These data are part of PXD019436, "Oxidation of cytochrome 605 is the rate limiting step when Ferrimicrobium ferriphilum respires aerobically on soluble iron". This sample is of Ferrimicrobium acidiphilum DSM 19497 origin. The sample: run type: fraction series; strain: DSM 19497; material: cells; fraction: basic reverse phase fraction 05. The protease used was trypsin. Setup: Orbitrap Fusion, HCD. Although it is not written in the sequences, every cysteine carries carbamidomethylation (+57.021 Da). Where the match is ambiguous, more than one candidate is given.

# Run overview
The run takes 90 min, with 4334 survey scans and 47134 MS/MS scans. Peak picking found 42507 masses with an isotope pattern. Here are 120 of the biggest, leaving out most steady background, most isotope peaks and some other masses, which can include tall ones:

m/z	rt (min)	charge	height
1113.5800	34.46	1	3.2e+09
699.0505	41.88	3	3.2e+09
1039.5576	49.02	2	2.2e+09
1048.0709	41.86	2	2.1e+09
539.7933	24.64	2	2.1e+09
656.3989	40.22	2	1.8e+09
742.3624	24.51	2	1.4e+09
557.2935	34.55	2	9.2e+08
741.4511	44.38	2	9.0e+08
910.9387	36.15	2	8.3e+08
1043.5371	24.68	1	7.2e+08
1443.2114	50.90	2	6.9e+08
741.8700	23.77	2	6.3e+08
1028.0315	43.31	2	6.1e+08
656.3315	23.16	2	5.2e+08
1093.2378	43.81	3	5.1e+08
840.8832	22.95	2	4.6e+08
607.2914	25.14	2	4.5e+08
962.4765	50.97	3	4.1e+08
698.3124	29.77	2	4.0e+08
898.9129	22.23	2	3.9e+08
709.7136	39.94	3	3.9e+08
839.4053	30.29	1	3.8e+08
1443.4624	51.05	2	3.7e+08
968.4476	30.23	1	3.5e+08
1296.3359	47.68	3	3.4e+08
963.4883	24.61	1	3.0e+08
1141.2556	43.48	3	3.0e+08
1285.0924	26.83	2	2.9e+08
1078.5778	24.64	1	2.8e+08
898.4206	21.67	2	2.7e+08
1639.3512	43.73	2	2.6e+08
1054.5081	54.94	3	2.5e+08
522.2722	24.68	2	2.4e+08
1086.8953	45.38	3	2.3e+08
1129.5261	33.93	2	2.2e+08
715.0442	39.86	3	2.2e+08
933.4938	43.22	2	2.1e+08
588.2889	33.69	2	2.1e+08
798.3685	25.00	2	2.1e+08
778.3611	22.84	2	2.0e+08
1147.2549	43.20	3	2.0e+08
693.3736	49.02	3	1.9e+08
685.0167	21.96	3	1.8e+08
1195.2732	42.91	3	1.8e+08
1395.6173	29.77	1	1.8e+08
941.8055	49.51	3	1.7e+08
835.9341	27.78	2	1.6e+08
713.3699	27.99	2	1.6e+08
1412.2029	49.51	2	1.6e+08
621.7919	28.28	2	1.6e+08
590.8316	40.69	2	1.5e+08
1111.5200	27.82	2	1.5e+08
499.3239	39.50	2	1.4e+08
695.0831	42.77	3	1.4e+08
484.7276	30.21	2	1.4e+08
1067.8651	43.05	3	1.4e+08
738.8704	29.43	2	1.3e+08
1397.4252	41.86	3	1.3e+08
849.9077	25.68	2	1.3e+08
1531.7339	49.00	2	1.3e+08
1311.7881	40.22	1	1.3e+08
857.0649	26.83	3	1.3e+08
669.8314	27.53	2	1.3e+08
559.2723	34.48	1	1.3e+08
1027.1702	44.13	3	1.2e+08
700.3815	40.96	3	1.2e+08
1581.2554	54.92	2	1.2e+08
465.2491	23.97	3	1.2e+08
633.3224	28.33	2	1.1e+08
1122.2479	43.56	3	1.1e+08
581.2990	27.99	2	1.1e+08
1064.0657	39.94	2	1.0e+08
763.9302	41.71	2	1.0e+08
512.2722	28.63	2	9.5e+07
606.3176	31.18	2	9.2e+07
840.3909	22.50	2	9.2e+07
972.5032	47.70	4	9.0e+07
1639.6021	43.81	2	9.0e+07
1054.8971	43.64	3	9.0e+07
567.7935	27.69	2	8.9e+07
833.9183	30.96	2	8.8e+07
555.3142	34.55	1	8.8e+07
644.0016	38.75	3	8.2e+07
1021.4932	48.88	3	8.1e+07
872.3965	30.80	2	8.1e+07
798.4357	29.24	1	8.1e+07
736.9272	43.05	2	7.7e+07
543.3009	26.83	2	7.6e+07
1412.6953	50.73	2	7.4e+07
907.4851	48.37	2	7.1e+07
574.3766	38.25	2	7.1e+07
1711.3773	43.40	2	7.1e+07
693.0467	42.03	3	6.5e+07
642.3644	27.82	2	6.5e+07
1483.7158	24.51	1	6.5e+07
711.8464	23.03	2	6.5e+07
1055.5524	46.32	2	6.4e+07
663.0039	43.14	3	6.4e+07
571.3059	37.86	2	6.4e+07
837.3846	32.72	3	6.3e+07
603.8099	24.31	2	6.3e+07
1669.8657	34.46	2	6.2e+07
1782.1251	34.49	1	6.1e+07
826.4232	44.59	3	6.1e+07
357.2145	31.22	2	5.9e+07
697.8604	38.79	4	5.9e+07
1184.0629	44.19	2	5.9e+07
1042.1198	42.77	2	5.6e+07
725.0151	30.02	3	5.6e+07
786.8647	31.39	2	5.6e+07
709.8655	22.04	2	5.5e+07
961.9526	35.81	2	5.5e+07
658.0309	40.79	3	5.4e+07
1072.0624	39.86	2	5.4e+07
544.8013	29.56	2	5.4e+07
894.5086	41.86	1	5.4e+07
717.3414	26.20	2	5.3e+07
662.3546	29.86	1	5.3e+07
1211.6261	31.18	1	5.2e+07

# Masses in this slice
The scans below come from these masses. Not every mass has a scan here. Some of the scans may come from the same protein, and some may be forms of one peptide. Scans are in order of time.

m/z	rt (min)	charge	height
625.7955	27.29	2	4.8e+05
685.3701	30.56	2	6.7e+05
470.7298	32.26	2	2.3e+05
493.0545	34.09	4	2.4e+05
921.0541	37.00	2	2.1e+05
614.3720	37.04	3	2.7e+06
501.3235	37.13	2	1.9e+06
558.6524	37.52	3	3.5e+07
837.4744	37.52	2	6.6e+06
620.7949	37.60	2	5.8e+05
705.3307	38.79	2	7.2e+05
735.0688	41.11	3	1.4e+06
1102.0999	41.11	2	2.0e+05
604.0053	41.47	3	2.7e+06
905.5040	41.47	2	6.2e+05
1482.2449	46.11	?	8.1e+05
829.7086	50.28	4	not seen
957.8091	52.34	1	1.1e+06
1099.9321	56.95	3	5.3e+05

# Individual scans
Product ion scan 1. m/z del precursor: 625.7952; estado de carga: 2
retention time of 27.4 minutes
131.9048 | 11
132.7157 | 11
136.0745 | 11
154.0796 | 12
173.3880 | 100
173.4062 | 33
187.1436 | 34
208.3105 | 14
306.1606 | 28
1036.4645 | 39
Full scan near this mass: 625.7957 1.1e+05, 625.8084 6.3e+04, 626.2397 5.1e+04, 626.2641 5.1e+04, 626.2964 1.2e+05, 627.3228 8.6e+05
Fragment annotation: 1036.4645 y8, 187.1436 a2, 306.1606 y2
Best match: TLEDGWKDMR (confidence 0.60)
Protein: Aspartyl/asparaginyl beta-hydroxylase (FEAC_21390, A0A0D8FS92), if the peptide is right

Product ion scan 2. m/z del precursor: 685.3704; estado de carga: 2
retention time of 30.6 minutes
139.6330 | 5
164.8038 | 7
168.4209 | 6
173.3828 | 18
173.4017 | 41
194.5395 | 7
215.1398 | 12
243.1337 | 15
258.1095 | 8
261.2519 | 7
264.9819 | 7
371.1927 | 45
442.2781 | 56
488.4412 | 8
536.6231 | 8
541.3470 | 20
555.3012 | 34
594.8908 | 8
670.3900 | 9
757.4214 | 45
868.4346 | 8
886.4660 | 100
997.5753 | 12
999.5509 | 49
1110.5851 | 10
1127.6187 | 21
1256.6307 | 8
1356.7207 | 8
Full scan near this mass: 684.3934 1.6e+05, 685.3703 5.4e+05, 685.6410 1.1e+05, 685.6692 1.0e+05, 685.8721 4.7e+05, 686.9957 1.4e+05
Fragment annotation: 886.4660 y8, 442.2781 y4, 999.5509 y9, 757.4214 y7, 371.1927 b3, 555.3012 y10-H2O²⁺, 1127.6187 y10, 541.3470 y5, 243.1337 b2, 215.1398 a2, 1110.5851 y10-NH3, 670.3900 y6, 258.1095 internal EQ
Best match: LEQIESQ(+0.98)VPLGR (confidence 0.99)
Protein: 3-oxoacyl-[acyl-carrier-protein] reductase FabG1 (fabG12, A0A0D8FS18)

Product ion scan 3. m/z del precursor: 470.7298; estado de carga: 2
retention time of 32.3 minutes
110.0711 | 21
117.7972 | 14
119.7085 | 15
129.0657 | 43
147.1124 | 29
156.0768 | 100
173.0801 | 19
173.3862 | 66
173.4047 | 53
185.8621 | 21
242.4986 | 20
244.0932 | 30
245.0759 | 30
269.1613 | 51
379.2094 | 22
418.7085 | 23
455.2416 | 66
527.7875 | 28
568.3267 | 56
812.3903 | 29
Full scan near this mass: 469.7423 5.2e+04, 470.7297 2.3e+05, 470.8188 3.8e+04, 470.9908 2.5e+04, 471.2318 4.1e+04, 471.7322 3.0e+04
Fragment annotation: 156.0768 y1, 455.2416 y3, 568.3267 y4, 269.1613 y2, 129.0657 b2, 245.0759 internal DE, 244.0932 b3, 812.3903 y6, 110.0711 H immonium
Best match: AGDELWLH (confidence 0.99)
Protein: Bifunctional aldehyde dehydrogenase/enoyl-CoA hydratase (FEAC_01770, A0A0D8FY84)

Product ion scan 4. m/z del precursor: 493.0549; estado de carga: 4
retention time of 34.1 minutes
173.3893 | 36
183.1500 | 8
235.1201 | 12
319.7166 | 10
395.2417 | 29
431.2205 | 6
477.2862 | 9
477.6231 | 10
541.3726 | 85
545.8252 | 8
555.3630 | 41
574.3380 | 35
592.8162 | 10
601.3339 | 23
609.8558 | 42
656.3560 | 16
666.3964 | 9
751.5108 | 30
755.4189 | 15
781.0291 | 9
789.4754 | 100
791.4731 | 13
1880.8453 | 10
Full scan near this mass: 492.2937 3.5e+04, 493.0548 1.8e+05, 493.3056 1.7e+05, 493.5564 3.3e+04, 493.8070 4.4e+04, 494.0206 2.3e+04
Fragment annotation: 789.4754 y7, 541.3726 b5, 609.8558 y12²⁺, 555.3630 y5, 574.3380 y11²⁺, 751.5108 b7, 395.2417 y7²⁺, 235.1201 internal PH, 319.7166 b6²⁺, 666.3964 y13²⁺, 545.8252 y10²⁺
Best match: KLISVPLAGSTIPHPIIGR (confidence 0.90)
Protein: Small ribosomal subunit protein uS5 (rpsE, A0A0D8FXP4)

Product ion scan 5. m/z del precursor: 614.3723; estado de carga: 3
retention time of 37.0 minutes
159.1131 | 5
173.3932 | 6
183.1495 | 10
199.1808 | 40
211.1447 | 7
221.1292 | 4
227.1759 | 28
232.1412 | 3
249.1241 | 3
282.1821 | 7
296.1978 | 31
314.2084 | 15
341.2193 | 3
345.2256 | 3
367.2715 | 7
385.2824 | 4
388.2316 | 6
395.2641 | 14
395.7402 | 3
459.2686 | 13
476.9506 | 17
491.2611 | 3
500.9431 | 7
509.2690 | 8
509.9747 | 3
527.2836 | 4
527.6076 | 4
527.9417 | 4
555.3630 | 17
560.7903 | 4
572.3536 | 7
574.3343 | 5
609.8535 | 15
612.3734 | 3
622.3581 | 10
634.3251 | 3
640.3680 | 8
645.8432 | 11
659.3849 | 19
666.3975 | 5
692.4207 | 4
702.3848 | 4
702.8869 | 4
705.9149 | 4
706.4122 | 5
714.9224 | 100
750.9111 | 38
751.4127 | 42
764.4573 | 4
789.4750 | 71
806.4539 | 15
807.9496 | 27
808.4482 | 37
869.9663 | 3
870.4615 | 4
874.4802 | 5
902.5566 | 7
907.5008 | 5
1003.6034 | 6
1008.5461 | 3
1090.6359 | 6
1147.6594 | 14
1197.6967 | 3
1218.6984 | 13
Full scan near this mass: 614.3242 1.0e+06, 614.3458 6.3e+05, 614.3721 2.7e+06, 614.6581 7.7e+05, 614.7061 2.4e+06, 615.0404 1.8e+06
Compared with scan 4, the neutral mass is about 128.10 Da lighter. Recurring here: scan 4's y5, y7, y11²⁺, y12²⁺ and y13²⁺.
Fragment annotation: 714.9224 y14²⁺, 789.4750 y7, 199.1808 a2, 296.1978 b3-H2O, 227.1759 b2, 555.3630 y5, 314.2084 b3, 609.8535 y12²⁺, 1147.6594 y11, 395.2641 b4-H2O, 1218.6984 y12, 183.1495 internal PL-CO, 902.5566 y8, 211.1447 internal PL, 282.1821 internal PLA, 1003.6034 y9, 1090.6359 y10, 574.3343 y11²⁺, 706.4122 y14-NH3²⁺, 666.3975 y13²⁺, 527.2836 internal PLAGST, 705.9149 y14-H2O²⁺, 764.4573 y15²⁺, 692.4207 y6, 232.1412 y2, 345.2256 y3, 509.9747 y15³⁺
Best match: LISVPLAGSTIPHPIIGR (confidence 0.99)
Protein: Small ribosomal subunit protein uS5 (rpsE, A0A0D8FXP4)
Likely interfering peptide: FTSQGLAQTTFSIAVNR/3 at m/z 614.32, with 249.1241 b2, 388.2316 y3, 459.2686 y4, 572.3536 y5, 634.3251 b6, 659.3849 y6, 806.4539 y7, 907.5008 y8, 1008.5461 y9

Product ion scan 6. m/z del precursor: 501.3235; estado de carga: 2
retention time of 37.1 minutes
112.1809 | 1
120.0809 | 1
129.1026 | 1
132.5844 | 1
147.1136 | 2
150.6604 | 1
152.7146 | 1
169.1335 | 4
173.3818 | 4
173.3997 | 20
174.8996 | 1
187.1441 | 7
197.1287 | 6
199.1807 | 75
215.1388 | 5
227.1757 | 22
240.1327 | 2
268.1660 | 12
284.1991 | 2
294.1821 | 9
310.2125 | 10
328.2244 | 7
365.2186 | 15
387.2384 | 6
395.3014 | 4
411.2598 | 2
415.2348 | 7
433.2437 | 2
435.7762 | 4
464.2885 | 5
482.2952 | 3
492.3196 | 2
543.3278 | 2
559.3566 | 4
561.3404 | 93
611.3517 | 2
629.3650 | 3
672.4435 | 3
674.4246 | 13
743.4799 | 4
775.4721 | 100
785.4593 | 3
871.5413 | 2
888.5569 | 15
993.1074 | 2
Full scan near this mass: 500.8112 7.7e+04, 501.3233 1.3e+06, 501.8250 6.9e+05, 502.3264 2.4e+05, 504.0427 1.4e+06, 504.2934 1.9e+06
Fragment annotation: 775.4721 y7, 561.3404 y5, 199.1807 a2, 227.1757 b2, 365.2186 y3, 888.5569 y8, 674.4246 y6, 268.1660 internal PVA, 310.2125 b3-H2O, 294.1821 y2, 187.1441 internal IT-CO, 415.2348 internal PVAF, 328.2244 b3, 197.1287 internal PV, 215.1388 internal IT, 464.2885 y4, 169.1335 internal PV-CO, 435.7762 y8-H2O²⁺, 411.2598 internal TIPV, 492.3196 p-H2O²⁺, 147.1136 y1, 129.1026 y1-H2O, 120.0809 F immonium
Best match: IITIPVAFK (confidence 0.99)
Protein: Aerobic cobaltochelatase subunit CobN (cobN, A0A0D8FQX3)

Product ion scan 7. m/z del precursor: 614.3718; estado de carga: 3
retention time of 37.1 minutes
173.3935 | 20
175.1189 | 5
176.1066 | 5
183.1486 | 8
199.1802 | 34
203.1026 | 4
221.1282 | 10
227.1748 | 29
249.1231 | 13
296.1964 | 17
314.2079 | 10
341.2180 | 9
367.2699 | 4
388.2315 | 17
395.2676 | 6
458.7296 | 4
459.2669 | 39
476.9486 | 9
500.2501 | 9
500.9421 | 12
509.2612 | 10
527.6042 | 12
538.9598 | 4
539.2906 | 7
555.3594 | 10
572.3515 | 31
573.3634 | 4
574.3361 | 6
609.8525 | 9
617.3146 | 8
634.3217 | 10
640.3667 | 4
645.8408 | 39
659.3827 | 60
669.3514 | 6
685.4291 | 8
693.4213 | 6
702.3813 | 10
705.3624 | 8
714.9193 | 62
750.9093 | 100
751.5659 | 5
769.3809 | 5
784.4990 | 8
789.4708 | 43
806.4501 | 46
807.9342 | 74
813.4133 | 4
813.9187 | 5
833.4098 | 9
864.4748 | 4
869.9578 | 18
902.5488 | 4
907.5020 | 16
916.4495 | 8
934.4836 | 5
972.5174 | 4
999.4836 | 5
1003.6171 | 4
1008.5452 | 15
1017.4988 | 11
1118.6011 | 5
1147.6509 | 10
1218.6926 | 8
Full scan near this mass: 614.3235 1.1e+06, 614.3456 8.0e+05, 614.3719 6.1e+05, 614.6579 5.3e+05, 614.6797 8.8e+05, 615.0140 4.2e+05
The same precursor as scan 5 and at about the same time. The peaks in common include scan 5's y7, y8, y9, y11, y11²⁺, y12, y12²⁺ and y14²⁺.
Fragment annotation: 714.9193 y14²⁺, 789.4708 y7, 199.1802 a2, 227.1748 b2, 296.1964 b3-H2O, 555.3594 y5, 1147.6509 y11, 314.2079 b3, 609.8525 y12²⁺, 1218.6926 y12, 574.3361 y11²⁺, 395.2676 b4-H2O, 175.1189 y1, 902.5488 y8, 1003.6171 y9
Best match: LISVPLAGSTIPHPIIGR (confidence 0.99)
Protein: Small ribosomal subunit protein uS5 (rpsE, A0A0D8FXP4)
Likely interfering peptide: FTSQGLAQTTFSIAVNR/3 at m/z 614.32, with 249.1231 b2, 388.2315 y3, 459.2669 y4, 572.3515 y5, 634.3217 b6, 659.3827 y6, 806.4501 y7, 833.4098 b8, 907.5020 y8, 1008.5452 y9

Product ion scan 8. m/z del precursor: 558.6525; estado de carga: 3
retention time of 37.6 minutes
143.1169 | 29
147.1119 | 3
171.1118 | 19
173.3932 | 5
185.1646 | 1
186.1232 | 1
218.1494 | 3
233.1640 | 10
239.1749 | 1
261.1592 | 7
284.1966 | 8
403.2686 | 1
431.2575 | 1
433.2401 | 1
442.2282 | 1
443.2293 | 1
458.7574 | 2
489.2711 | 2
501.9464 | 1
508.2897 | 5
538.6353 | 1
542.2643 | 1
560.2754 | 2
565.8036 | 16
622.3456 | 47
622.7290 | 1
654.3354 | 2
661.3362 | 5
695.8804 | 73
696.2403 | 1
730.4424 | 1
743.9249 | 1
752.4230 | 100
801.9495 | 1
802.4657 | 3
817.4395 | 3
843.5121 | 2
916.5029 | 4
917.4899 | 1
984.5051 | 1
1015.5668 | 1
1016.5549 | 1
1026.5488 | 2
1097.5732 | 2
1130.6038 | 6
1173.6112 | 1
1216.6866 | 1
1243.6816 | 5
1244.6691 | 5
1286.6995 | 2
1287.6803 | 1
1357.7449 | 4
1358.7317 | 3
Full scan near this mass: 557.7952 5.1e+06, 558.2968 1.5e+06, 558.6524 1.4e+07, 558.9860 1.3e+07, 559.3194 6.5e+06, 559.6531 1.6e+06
Fragment annotation: 752.4230 y14²⁺, 695.8804 y13²⁺, 622.3456 y12²⁺, 143.1169 a2, 171.1118 b2, 565.8036 y11²⁺, 233.1640 internal LF-CO, 284.1966 b3, 261.1592 internal LF, 1130.6038 y11, 508.2897 y10²⁺, 661.3362 y7, 1243.6816 y12, 916.5029 y9, 147.1119 y1, 817.4395 y8, 218.1494 y2, 458.7574 y9²⁺, 489.2711 internal LFLD, 1015.5668 y10, 801.9495 y15²⁺, 501.9464 y14³⁺, 403.2686 a4, 433.2401 y5, 431.2575 b4
Best match: AVLFLDVVRPMSGAAK (confidence 0.99)
Protein: Aspartyl/asparaginyl beta-hydroxylase (FEAC_21390, A0A0D8FS92)

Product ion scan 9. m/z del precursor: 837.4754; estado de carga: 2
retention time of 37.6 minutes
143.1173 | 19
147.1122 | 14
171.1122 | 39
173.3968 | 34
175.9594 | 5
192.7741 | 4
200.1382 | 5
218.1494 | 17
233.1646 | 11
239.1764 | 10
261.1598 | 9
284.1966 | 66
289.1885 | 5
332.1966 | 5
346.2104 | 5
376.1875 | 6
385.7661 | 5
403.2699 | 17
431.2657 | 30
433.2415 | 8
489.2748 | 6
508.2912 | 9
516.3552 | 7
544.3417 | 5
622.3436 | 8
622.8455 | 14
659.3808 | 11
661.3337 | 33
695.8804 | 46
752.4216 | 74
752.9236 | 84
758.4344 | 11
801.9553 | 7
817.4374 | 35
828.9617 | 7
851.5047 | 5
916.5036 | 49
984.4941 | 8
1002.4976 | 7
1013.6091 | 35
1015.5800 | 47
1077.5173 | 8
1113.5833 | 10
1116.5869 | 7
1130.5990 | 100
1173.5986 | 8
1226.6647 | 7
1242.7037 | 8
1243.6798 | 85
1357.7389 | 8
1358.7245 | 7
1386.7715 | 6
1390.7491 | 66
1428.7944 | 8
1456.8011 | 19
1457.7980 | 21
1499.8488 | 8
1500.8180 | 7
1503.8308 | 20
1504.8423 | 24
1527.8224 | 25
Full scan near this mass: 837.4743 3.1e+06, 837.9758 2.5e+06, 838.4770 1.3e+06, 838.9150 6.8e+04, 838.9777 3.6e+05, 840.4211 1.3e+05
Same neutral mass as scan 8, at another charge and at about the same time. The peaks in common include scan 8's y10, y10²⁺, y11, y12, y12²⁺, y13²⁺, y14²⁺ and y15²⁺.
Fragment annotation: 1130.5990 y11, 1243.6798 y12, 752.9236 y14²⁺ 13C, 752.4216 y14²⁺, 1390.7491 y13, 284.1966 b3, 916.5036 y9, 1015.5800 y10, 695.8804 y13²⁺, 171.1122 b2, 817.4374 y8, 1013.6091 b9, 661.3337 y7, 431.2657 b4, 1527.8224 b15, 1504.8423 y14 13C, 1457.7980 b14 13C, 1503.8308 y14, 1456.8011 b14, 143.1173 a2, 218.1494 y2, 403.2699 a4, 147.1122 y1, 233.1646 internal LF-CO, 758.4344 b7, 659.3808 b6, 1113.5833 y11-NH3, 261.1598 internal LF, 508.2912 y10²⁺, 622.3436 y12²⁺, 1428.7944 a14, 1499.8488 a15, 433.2415 y5, 801.9553 y15²⁺, 828.9617 p-NH3²⁺, 516.3552 a5, 1226.6647 y12-NH3, 376.1875 internal FLD, 346.2104 y4, 544.3417 b5, 289.1885 y3, 200.1382 y2-H2O
Best match: AVLFLDVVRPMSGAAK (confidence 0.99)
Protein: Aspartyl/asparaginyl beta-hydroxylase (FEAC_21390, A0A0D8FS92)

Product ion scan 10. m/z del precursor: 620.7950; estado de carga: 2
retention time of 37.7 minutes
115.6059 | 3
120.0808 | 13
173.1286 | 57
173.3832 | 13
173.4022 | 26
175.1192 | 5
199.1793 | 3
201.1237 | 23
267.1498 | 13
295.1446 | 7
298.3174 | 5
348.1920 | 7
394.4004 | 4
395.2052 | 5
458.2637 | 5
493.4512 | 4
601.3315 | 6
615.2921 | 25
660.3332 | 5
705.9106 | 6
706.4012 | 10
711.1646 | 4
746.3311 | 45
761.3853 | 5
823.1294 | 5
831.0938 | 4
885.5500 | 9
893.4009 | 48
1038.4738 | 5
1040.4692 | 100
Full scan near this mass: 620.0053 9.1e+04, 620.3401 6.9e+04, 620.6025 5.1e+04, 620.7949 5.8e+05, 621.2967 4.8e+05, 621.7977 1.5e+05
Fragment annotation: 1040.4692 y8, 173.1286 a2, 893.4009 y7, 746.3311 y6, 615.2921 y5, 201.1237 b2, 267.1498 internal FF-CO, 120.0808 F immonium, 348.1920 b3, 295.1446 internal FF, 175.1192 y1, 395.2052 y3
Best match: TVFFMGYGYR (confidence 0.99)
Protein: Aspartyl/asparaginyl beta-hydroxylase (FEAC_21390, A0A0D8FS92)

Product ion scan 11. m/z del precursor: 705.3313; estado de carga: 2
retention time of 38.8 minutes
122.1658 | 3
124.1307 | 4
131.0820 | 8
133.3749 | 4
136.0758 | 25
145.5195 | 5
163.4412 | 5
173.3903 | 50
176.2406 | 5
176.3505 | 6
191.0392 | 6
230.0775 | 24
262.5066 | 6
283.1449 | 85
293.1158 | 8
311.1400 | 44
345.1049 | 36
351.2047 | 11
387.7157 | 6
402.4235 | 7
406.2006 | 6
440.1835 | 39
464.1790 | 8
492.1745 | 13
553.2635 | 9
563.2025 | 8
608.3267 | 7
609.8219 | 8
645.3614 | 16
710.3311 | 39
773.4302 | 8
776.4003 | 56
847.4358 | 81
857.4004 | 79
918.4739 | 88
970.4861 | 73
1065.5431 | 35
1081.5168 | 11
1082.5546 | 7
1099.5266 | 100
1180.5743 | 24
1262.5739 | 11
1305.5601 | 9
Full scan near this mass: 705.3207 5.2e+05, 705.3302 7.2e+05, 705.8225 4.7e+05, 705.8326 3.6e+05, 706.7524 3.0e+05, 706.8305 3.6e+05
Fragment annotation: 1099.5266 y9, 283.1449 a2, 857.4004 y7, 970.4861 y8, 311.1400 b2, 440.1835 b3, 710.3311 y6, 136.0758 Y immonium, 351.2047 y3, 1081.5168 y9-H2O, 553.2635 b4, 293.1158 internal YE, 406.2006 internal YEL
Best match: FYELFCQAGFK (confidence 0.99)
Protein: Type I restriction enzyme endonuclease subunit (hsdR, A0A0D8FU28)

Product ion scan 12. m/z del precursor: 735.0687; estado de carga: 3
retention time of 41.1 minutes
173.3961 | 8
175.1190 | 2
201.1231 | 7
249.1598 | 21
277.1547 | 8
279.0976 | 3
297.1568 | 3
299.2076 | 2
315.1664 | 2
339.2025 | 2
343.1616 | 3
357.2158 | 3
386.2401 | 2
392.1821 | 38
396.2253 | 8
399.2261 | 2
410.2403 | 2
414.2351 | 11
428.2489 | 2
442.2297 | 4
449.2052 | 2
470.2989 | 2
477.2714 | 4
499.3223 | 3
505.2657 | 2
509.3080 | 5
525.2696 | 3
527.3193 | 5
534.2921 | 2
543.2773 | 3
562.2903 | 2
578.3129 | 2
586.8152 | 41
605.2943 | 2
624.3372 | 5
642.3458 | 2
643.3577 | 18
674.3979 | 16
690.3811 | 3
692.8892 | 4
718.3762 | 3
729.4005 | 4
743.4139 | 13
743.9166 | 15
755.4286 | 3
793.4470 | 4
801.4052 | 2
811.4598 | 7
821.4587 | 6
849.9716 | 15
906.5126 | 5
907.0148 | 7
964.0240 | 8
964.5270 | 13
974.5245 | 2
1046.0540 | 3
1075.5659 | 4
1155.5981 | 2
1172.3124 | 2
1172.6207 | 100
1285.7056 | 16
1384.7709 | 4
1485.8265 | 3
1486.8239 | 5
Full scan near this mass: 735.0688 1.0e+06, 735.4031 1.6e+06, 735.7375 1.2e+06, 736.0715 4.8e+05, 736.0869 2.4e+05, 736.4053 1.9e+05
Fragment annotation: 1172.6207 y10, 586.8152 y10²⁺, 392.1821 b3, 249.1598 a2, 643.3577 y11²⁺, 674.3979 y6, 1285.7056 y11, 743.9166 y13²⁺ 13C, 849.9716 y16²⁺, 743.4139 y13²⁺, 964.5270 y18²⁺ 13C, 277.1547 b2, 964.0240 y18²⁺, 811.4598 y7, 201.1231 internal VT, 907.0148 y17²⁺ 13C, 821.4587 y15²⁺, 1486.8239 y13 13C, 906.5126 y17²⁺, 1384.7709 y12, 477.2714 a4, 692.8892 y12²⁺, 729.4005 p-NH3³⁺, 1075.5659 y9, 718.3762 b7, 1485.8265 y13, 690.3811 a7, 343.1616 internal DLGG, 357.2158 internal GVTV, 279.0976 internal YD, 974.5245 y8, 1155.5981 y10-NH3, 315.1664 internal GGVT, 534.2921 a5, 505.2657 b4, 449.2052 internal YDLG, 175.1190 y1, 562.2903 b5
Best match: LYDLGGVTVIPTYHPAFALR (confidence 0.99)
Protein: Type-4 uracil-DNA glycosylase (FEAC_04930, A0A0D8FX12)

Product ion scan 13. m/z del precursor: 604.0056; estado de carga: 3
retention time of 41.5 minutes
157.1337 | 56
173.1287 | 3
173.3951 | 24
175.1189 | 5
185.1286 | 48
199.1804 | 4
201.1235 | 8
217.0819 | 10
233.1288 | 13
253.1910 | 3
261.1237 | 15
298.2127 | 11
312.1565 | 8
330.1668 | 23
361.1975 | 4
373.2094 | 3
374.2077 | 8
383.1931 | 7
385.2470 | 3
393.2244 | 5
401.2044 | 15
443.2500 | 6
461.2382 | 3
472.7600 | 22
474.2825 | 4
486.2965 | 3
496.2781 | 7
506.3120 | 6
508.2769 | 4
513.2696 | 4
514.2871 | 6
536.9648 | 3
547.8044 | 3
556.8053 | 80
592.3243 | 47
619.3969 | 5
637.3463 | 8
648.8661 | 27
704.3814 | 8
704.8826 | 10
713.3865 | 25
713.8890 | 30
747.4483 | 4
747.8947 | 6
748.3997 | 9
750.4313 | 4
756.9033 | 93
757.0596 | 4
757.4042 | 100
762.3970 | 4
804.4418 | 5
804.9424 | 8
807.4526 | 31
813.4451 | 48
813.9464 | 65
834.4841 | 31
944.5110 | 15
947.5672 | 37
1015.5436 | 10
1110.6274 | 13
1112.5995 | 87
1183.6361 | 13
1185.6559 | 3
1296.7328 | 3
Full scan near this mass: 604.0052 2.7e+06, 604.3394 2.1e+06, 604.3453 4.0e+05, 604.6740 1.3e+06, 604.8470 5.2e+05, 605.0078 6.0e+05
Fragment annotation: 757.4042 y13²⁺ 13C, 756.9033 y13²⁺, 1112.5995 y9, 556.8053 y9²⁺, 813.9464 y14²⁺ 13C, 157.1337 a2, 813.4451 y14²⁺, 185.1286 b2, 592.3243 y10²⁺, 807.4526 y6, 713.8890 y12²⁺ 13C, 648.8661 y11²⁺, 713.3865 y12²⁺, 330.1668 internal LSE, 472.7600 y7²⁺, 401.2044 internal SELA, 944.5110 y7, 1183.6361 y10, 298.2127 b3, 704.8826 y12-H2O²⁺ 13C, 217.0819 internal SE, 1015.5436 y8, 748.3997 y13-H2O²⁺ 13C, 804.9424 y14-H2O²⁺ 13C, 637.3463 y4, 704.3814 y12-H2O²⁺, 201.1235 internal LS, 312.1565 internal LSE-H2O, 496.2781 b5-H2O, 514.2871 b5, 443.2500 internal LLSE, 747.8947 y13-H2O²⁺, 804.4418 y14-H2O²⁺, 175.1189 y1, 361.1975 y2, 750.4313 y5, 508.2769 y8²⁺, 474.2825 y3, 1296.7328 y11, 385.2470 b4, 173.1287 internal LS-CO, 486.2965 a5
Best match: ALLSELAPAHGLYLWR (confidence 0.99)
Protein: tRNA pseudouridine synthase A (truA, A0A0D8FX01)

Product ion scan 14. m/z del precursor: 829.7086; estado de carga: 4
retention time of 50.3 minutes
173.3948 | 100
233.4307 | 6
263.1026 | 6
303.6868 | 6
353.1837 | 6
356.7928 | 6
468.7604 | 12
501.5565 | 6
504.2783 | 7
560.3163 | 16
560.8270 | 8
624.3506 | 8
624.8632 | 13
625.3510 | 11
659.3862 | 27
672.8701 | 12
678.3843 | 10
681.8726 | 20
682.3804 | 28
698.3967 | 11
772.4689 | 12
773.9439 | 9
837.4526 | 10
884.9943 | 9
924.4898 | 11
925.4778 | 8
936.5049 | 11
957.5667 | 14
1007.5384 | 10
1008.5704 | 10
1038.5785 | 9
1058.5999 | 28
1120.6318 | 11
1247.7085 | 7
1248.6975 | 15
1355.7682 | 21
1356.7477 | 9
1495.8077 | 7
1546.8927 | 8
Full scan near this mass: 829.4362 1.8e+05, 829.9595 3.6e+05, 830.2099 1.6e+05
Fragment annotation: 1058.5999 y10, 659.3862 y6, 1355.7682 y13, 560.3163 y5, 957.5667 y9, 772.4689 y7, 936.5049 b9, 1120.6318 b11, 678.3843 y13²⁺, 837.4526 b8, 1007.5384 b10, 884.9943 y17²⁺, 353.1837 b3-NH3
Best match: QLQVGDPVVAIGNALALQGDPTVTQGIVSALNR with an M+1 precursor (confidence 0.90)
Protein: Putative serine protease HtrA (htrA, A0A0D8FYJ5)

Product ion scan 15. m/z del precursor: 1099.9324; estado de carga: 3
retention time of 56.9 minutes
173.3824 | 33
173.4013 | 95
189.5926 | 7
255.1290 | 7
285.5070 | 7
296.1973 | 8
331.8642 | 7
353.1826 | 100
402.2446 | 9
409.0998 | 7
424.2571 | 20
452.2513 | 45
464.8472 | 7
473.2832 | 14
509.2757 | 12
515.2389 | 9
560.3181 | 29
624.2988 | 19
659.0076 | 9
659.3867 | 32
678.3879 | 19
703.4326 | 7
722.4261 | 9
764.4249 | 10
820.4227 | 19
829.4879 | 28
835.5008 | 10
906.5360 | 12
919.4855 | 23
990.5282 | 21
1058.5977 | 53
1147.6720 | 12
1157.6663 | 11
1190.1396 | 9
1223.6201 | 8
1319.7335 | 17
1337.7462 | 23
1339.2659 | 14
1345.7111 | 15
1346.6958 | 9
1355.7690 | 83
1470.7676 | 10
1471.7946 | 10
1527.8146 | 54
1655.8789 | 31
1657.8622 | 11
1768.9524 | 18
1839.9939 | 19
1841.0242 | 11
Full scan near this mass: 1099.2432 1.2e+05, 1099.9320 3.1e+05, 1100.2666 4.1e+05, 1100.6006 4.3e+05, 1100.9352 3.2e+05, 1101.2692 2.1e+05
Fragment annotation: 353.1826 b3, 1355.7690 y13, 1527.8146 y15, 1058.5977 y10, 452.2513 b4, 659.3867 y6, 1655.8789 y16, 560.3181 y5, 829.4879 y8, 1337.7462 y27²⁺, 919.4855 b9, 990.5282 b10, 424.2571 a4, 624.2988 b6, 678.3879 y13²⁺, 820.4227 b8, 1839.9939 y18, 1768.9524 y17, 1345.7111 b14, 473.2832 y4, 509.2757 b5, 1157.6663 y11, 402.2446 y3, 296.1973 internal PVV
Best match: (-17.03)-QLQVGDPVVAIGNALALQGDPTVTQGIVSALNR (confidence 0.99)
Protein: Putative serine protease HtrA (htrA, A0A0D8FYJ5)

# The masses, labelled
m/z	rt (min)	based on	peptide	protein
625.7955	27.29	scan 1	TLEDGWKDMR (uncertain)	Aspartyl/asparaginyl beta-hydroxylase (A0A0D8FS92), if the peptide is right
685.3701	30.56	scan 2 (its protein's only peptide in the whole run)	LEQIESQ(+0.98)VPLGR	fabG12 (rests on one peptide)
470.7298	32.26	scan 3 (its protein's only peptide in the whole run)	AGDELWLH	Bifunctional aldehyde dehydrogenase/enoyl-CoA hydratase (A0A0D8FY84) (rests on one peptide)
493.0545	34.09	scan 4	KLISVPLAGSTIPHPIIGR	rpsE
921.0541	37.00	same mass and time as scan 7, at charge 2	LISVPLAGSTIPHPIIGR	rpsE
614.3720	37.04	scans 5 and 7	LISVPLAGSTIPHPIIGR	rpsE
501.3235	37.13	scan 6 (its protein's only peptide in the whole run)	IITIPVAFK	cobN (rests on one peptide)
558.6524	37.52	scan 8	AVLFLDVVRPMSGAAK	Aspartyl/asparaginyl beta-hydroxylase (A0A0D8FS92)
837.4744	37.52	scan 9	AVLFLDVVRPMSGAAK	Aspartyl/asparaginyl beta-hydroxylase (A0A0D8FS92)
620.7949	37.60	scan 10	TVFFMGYGYR	Aspartyl/asparaginyl beta-hydroxylase (A0A0D8FS92)
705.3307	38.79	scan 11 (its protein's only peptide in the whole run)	FYELFCQAGFK	hsdR (rests on one peptide)
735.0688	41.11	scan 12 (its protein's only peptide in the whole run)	LYDLGGVTVIPTYHPAFALR	Type-4 uracil-DNA glycosylase (A0A0D8FX12) (rests on one peptide)
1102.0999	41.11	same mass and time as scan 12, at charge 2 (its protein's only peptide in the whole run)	LYDLGGVTVIPTYHPAFALR	Type-4 uracil-DNA glycosylase (A0A0D8FX12) (rests on one peptide)
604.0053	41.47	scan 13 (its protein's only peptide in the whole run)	ALLSELAPAHGLYLWR	truA (rests on one peptide)
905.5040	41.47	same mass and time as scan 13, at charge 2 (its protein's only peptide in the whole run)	ALLSELAPAHGLYLWR	truA (rests on one peptide)
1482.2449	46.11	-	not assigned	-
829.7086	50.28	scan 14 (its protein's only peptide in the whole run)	QLQVGDPVVAIGNALALQGDPTVTQGIVSALNR with an M+1 precursor	htrA (rests on one peptide)
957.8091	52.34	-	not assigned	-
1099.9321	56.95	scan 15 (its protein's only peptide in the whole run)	(-17.03)-QLQVGDPVVAIGNALALQGDPTVTQGIVSALNR	htrA (rests on one peptide)

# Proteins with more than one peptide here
- Scans 4, 5 and 7: 2 peptides of Small ribosomal subunit protein uS5 (rpsE, A0A0D8FXP4). These scans cover residues 65-83 of its 180 residues.
- Scans 8, 9 and 10: 2 peptides of Aspartyl/asparaginyl beta-hydroxylase (FEAC_21390, A0A0D8FS92). These scans cover residues 114-123 and 220-235 of its 271 residues. Scan 1 may belong here too.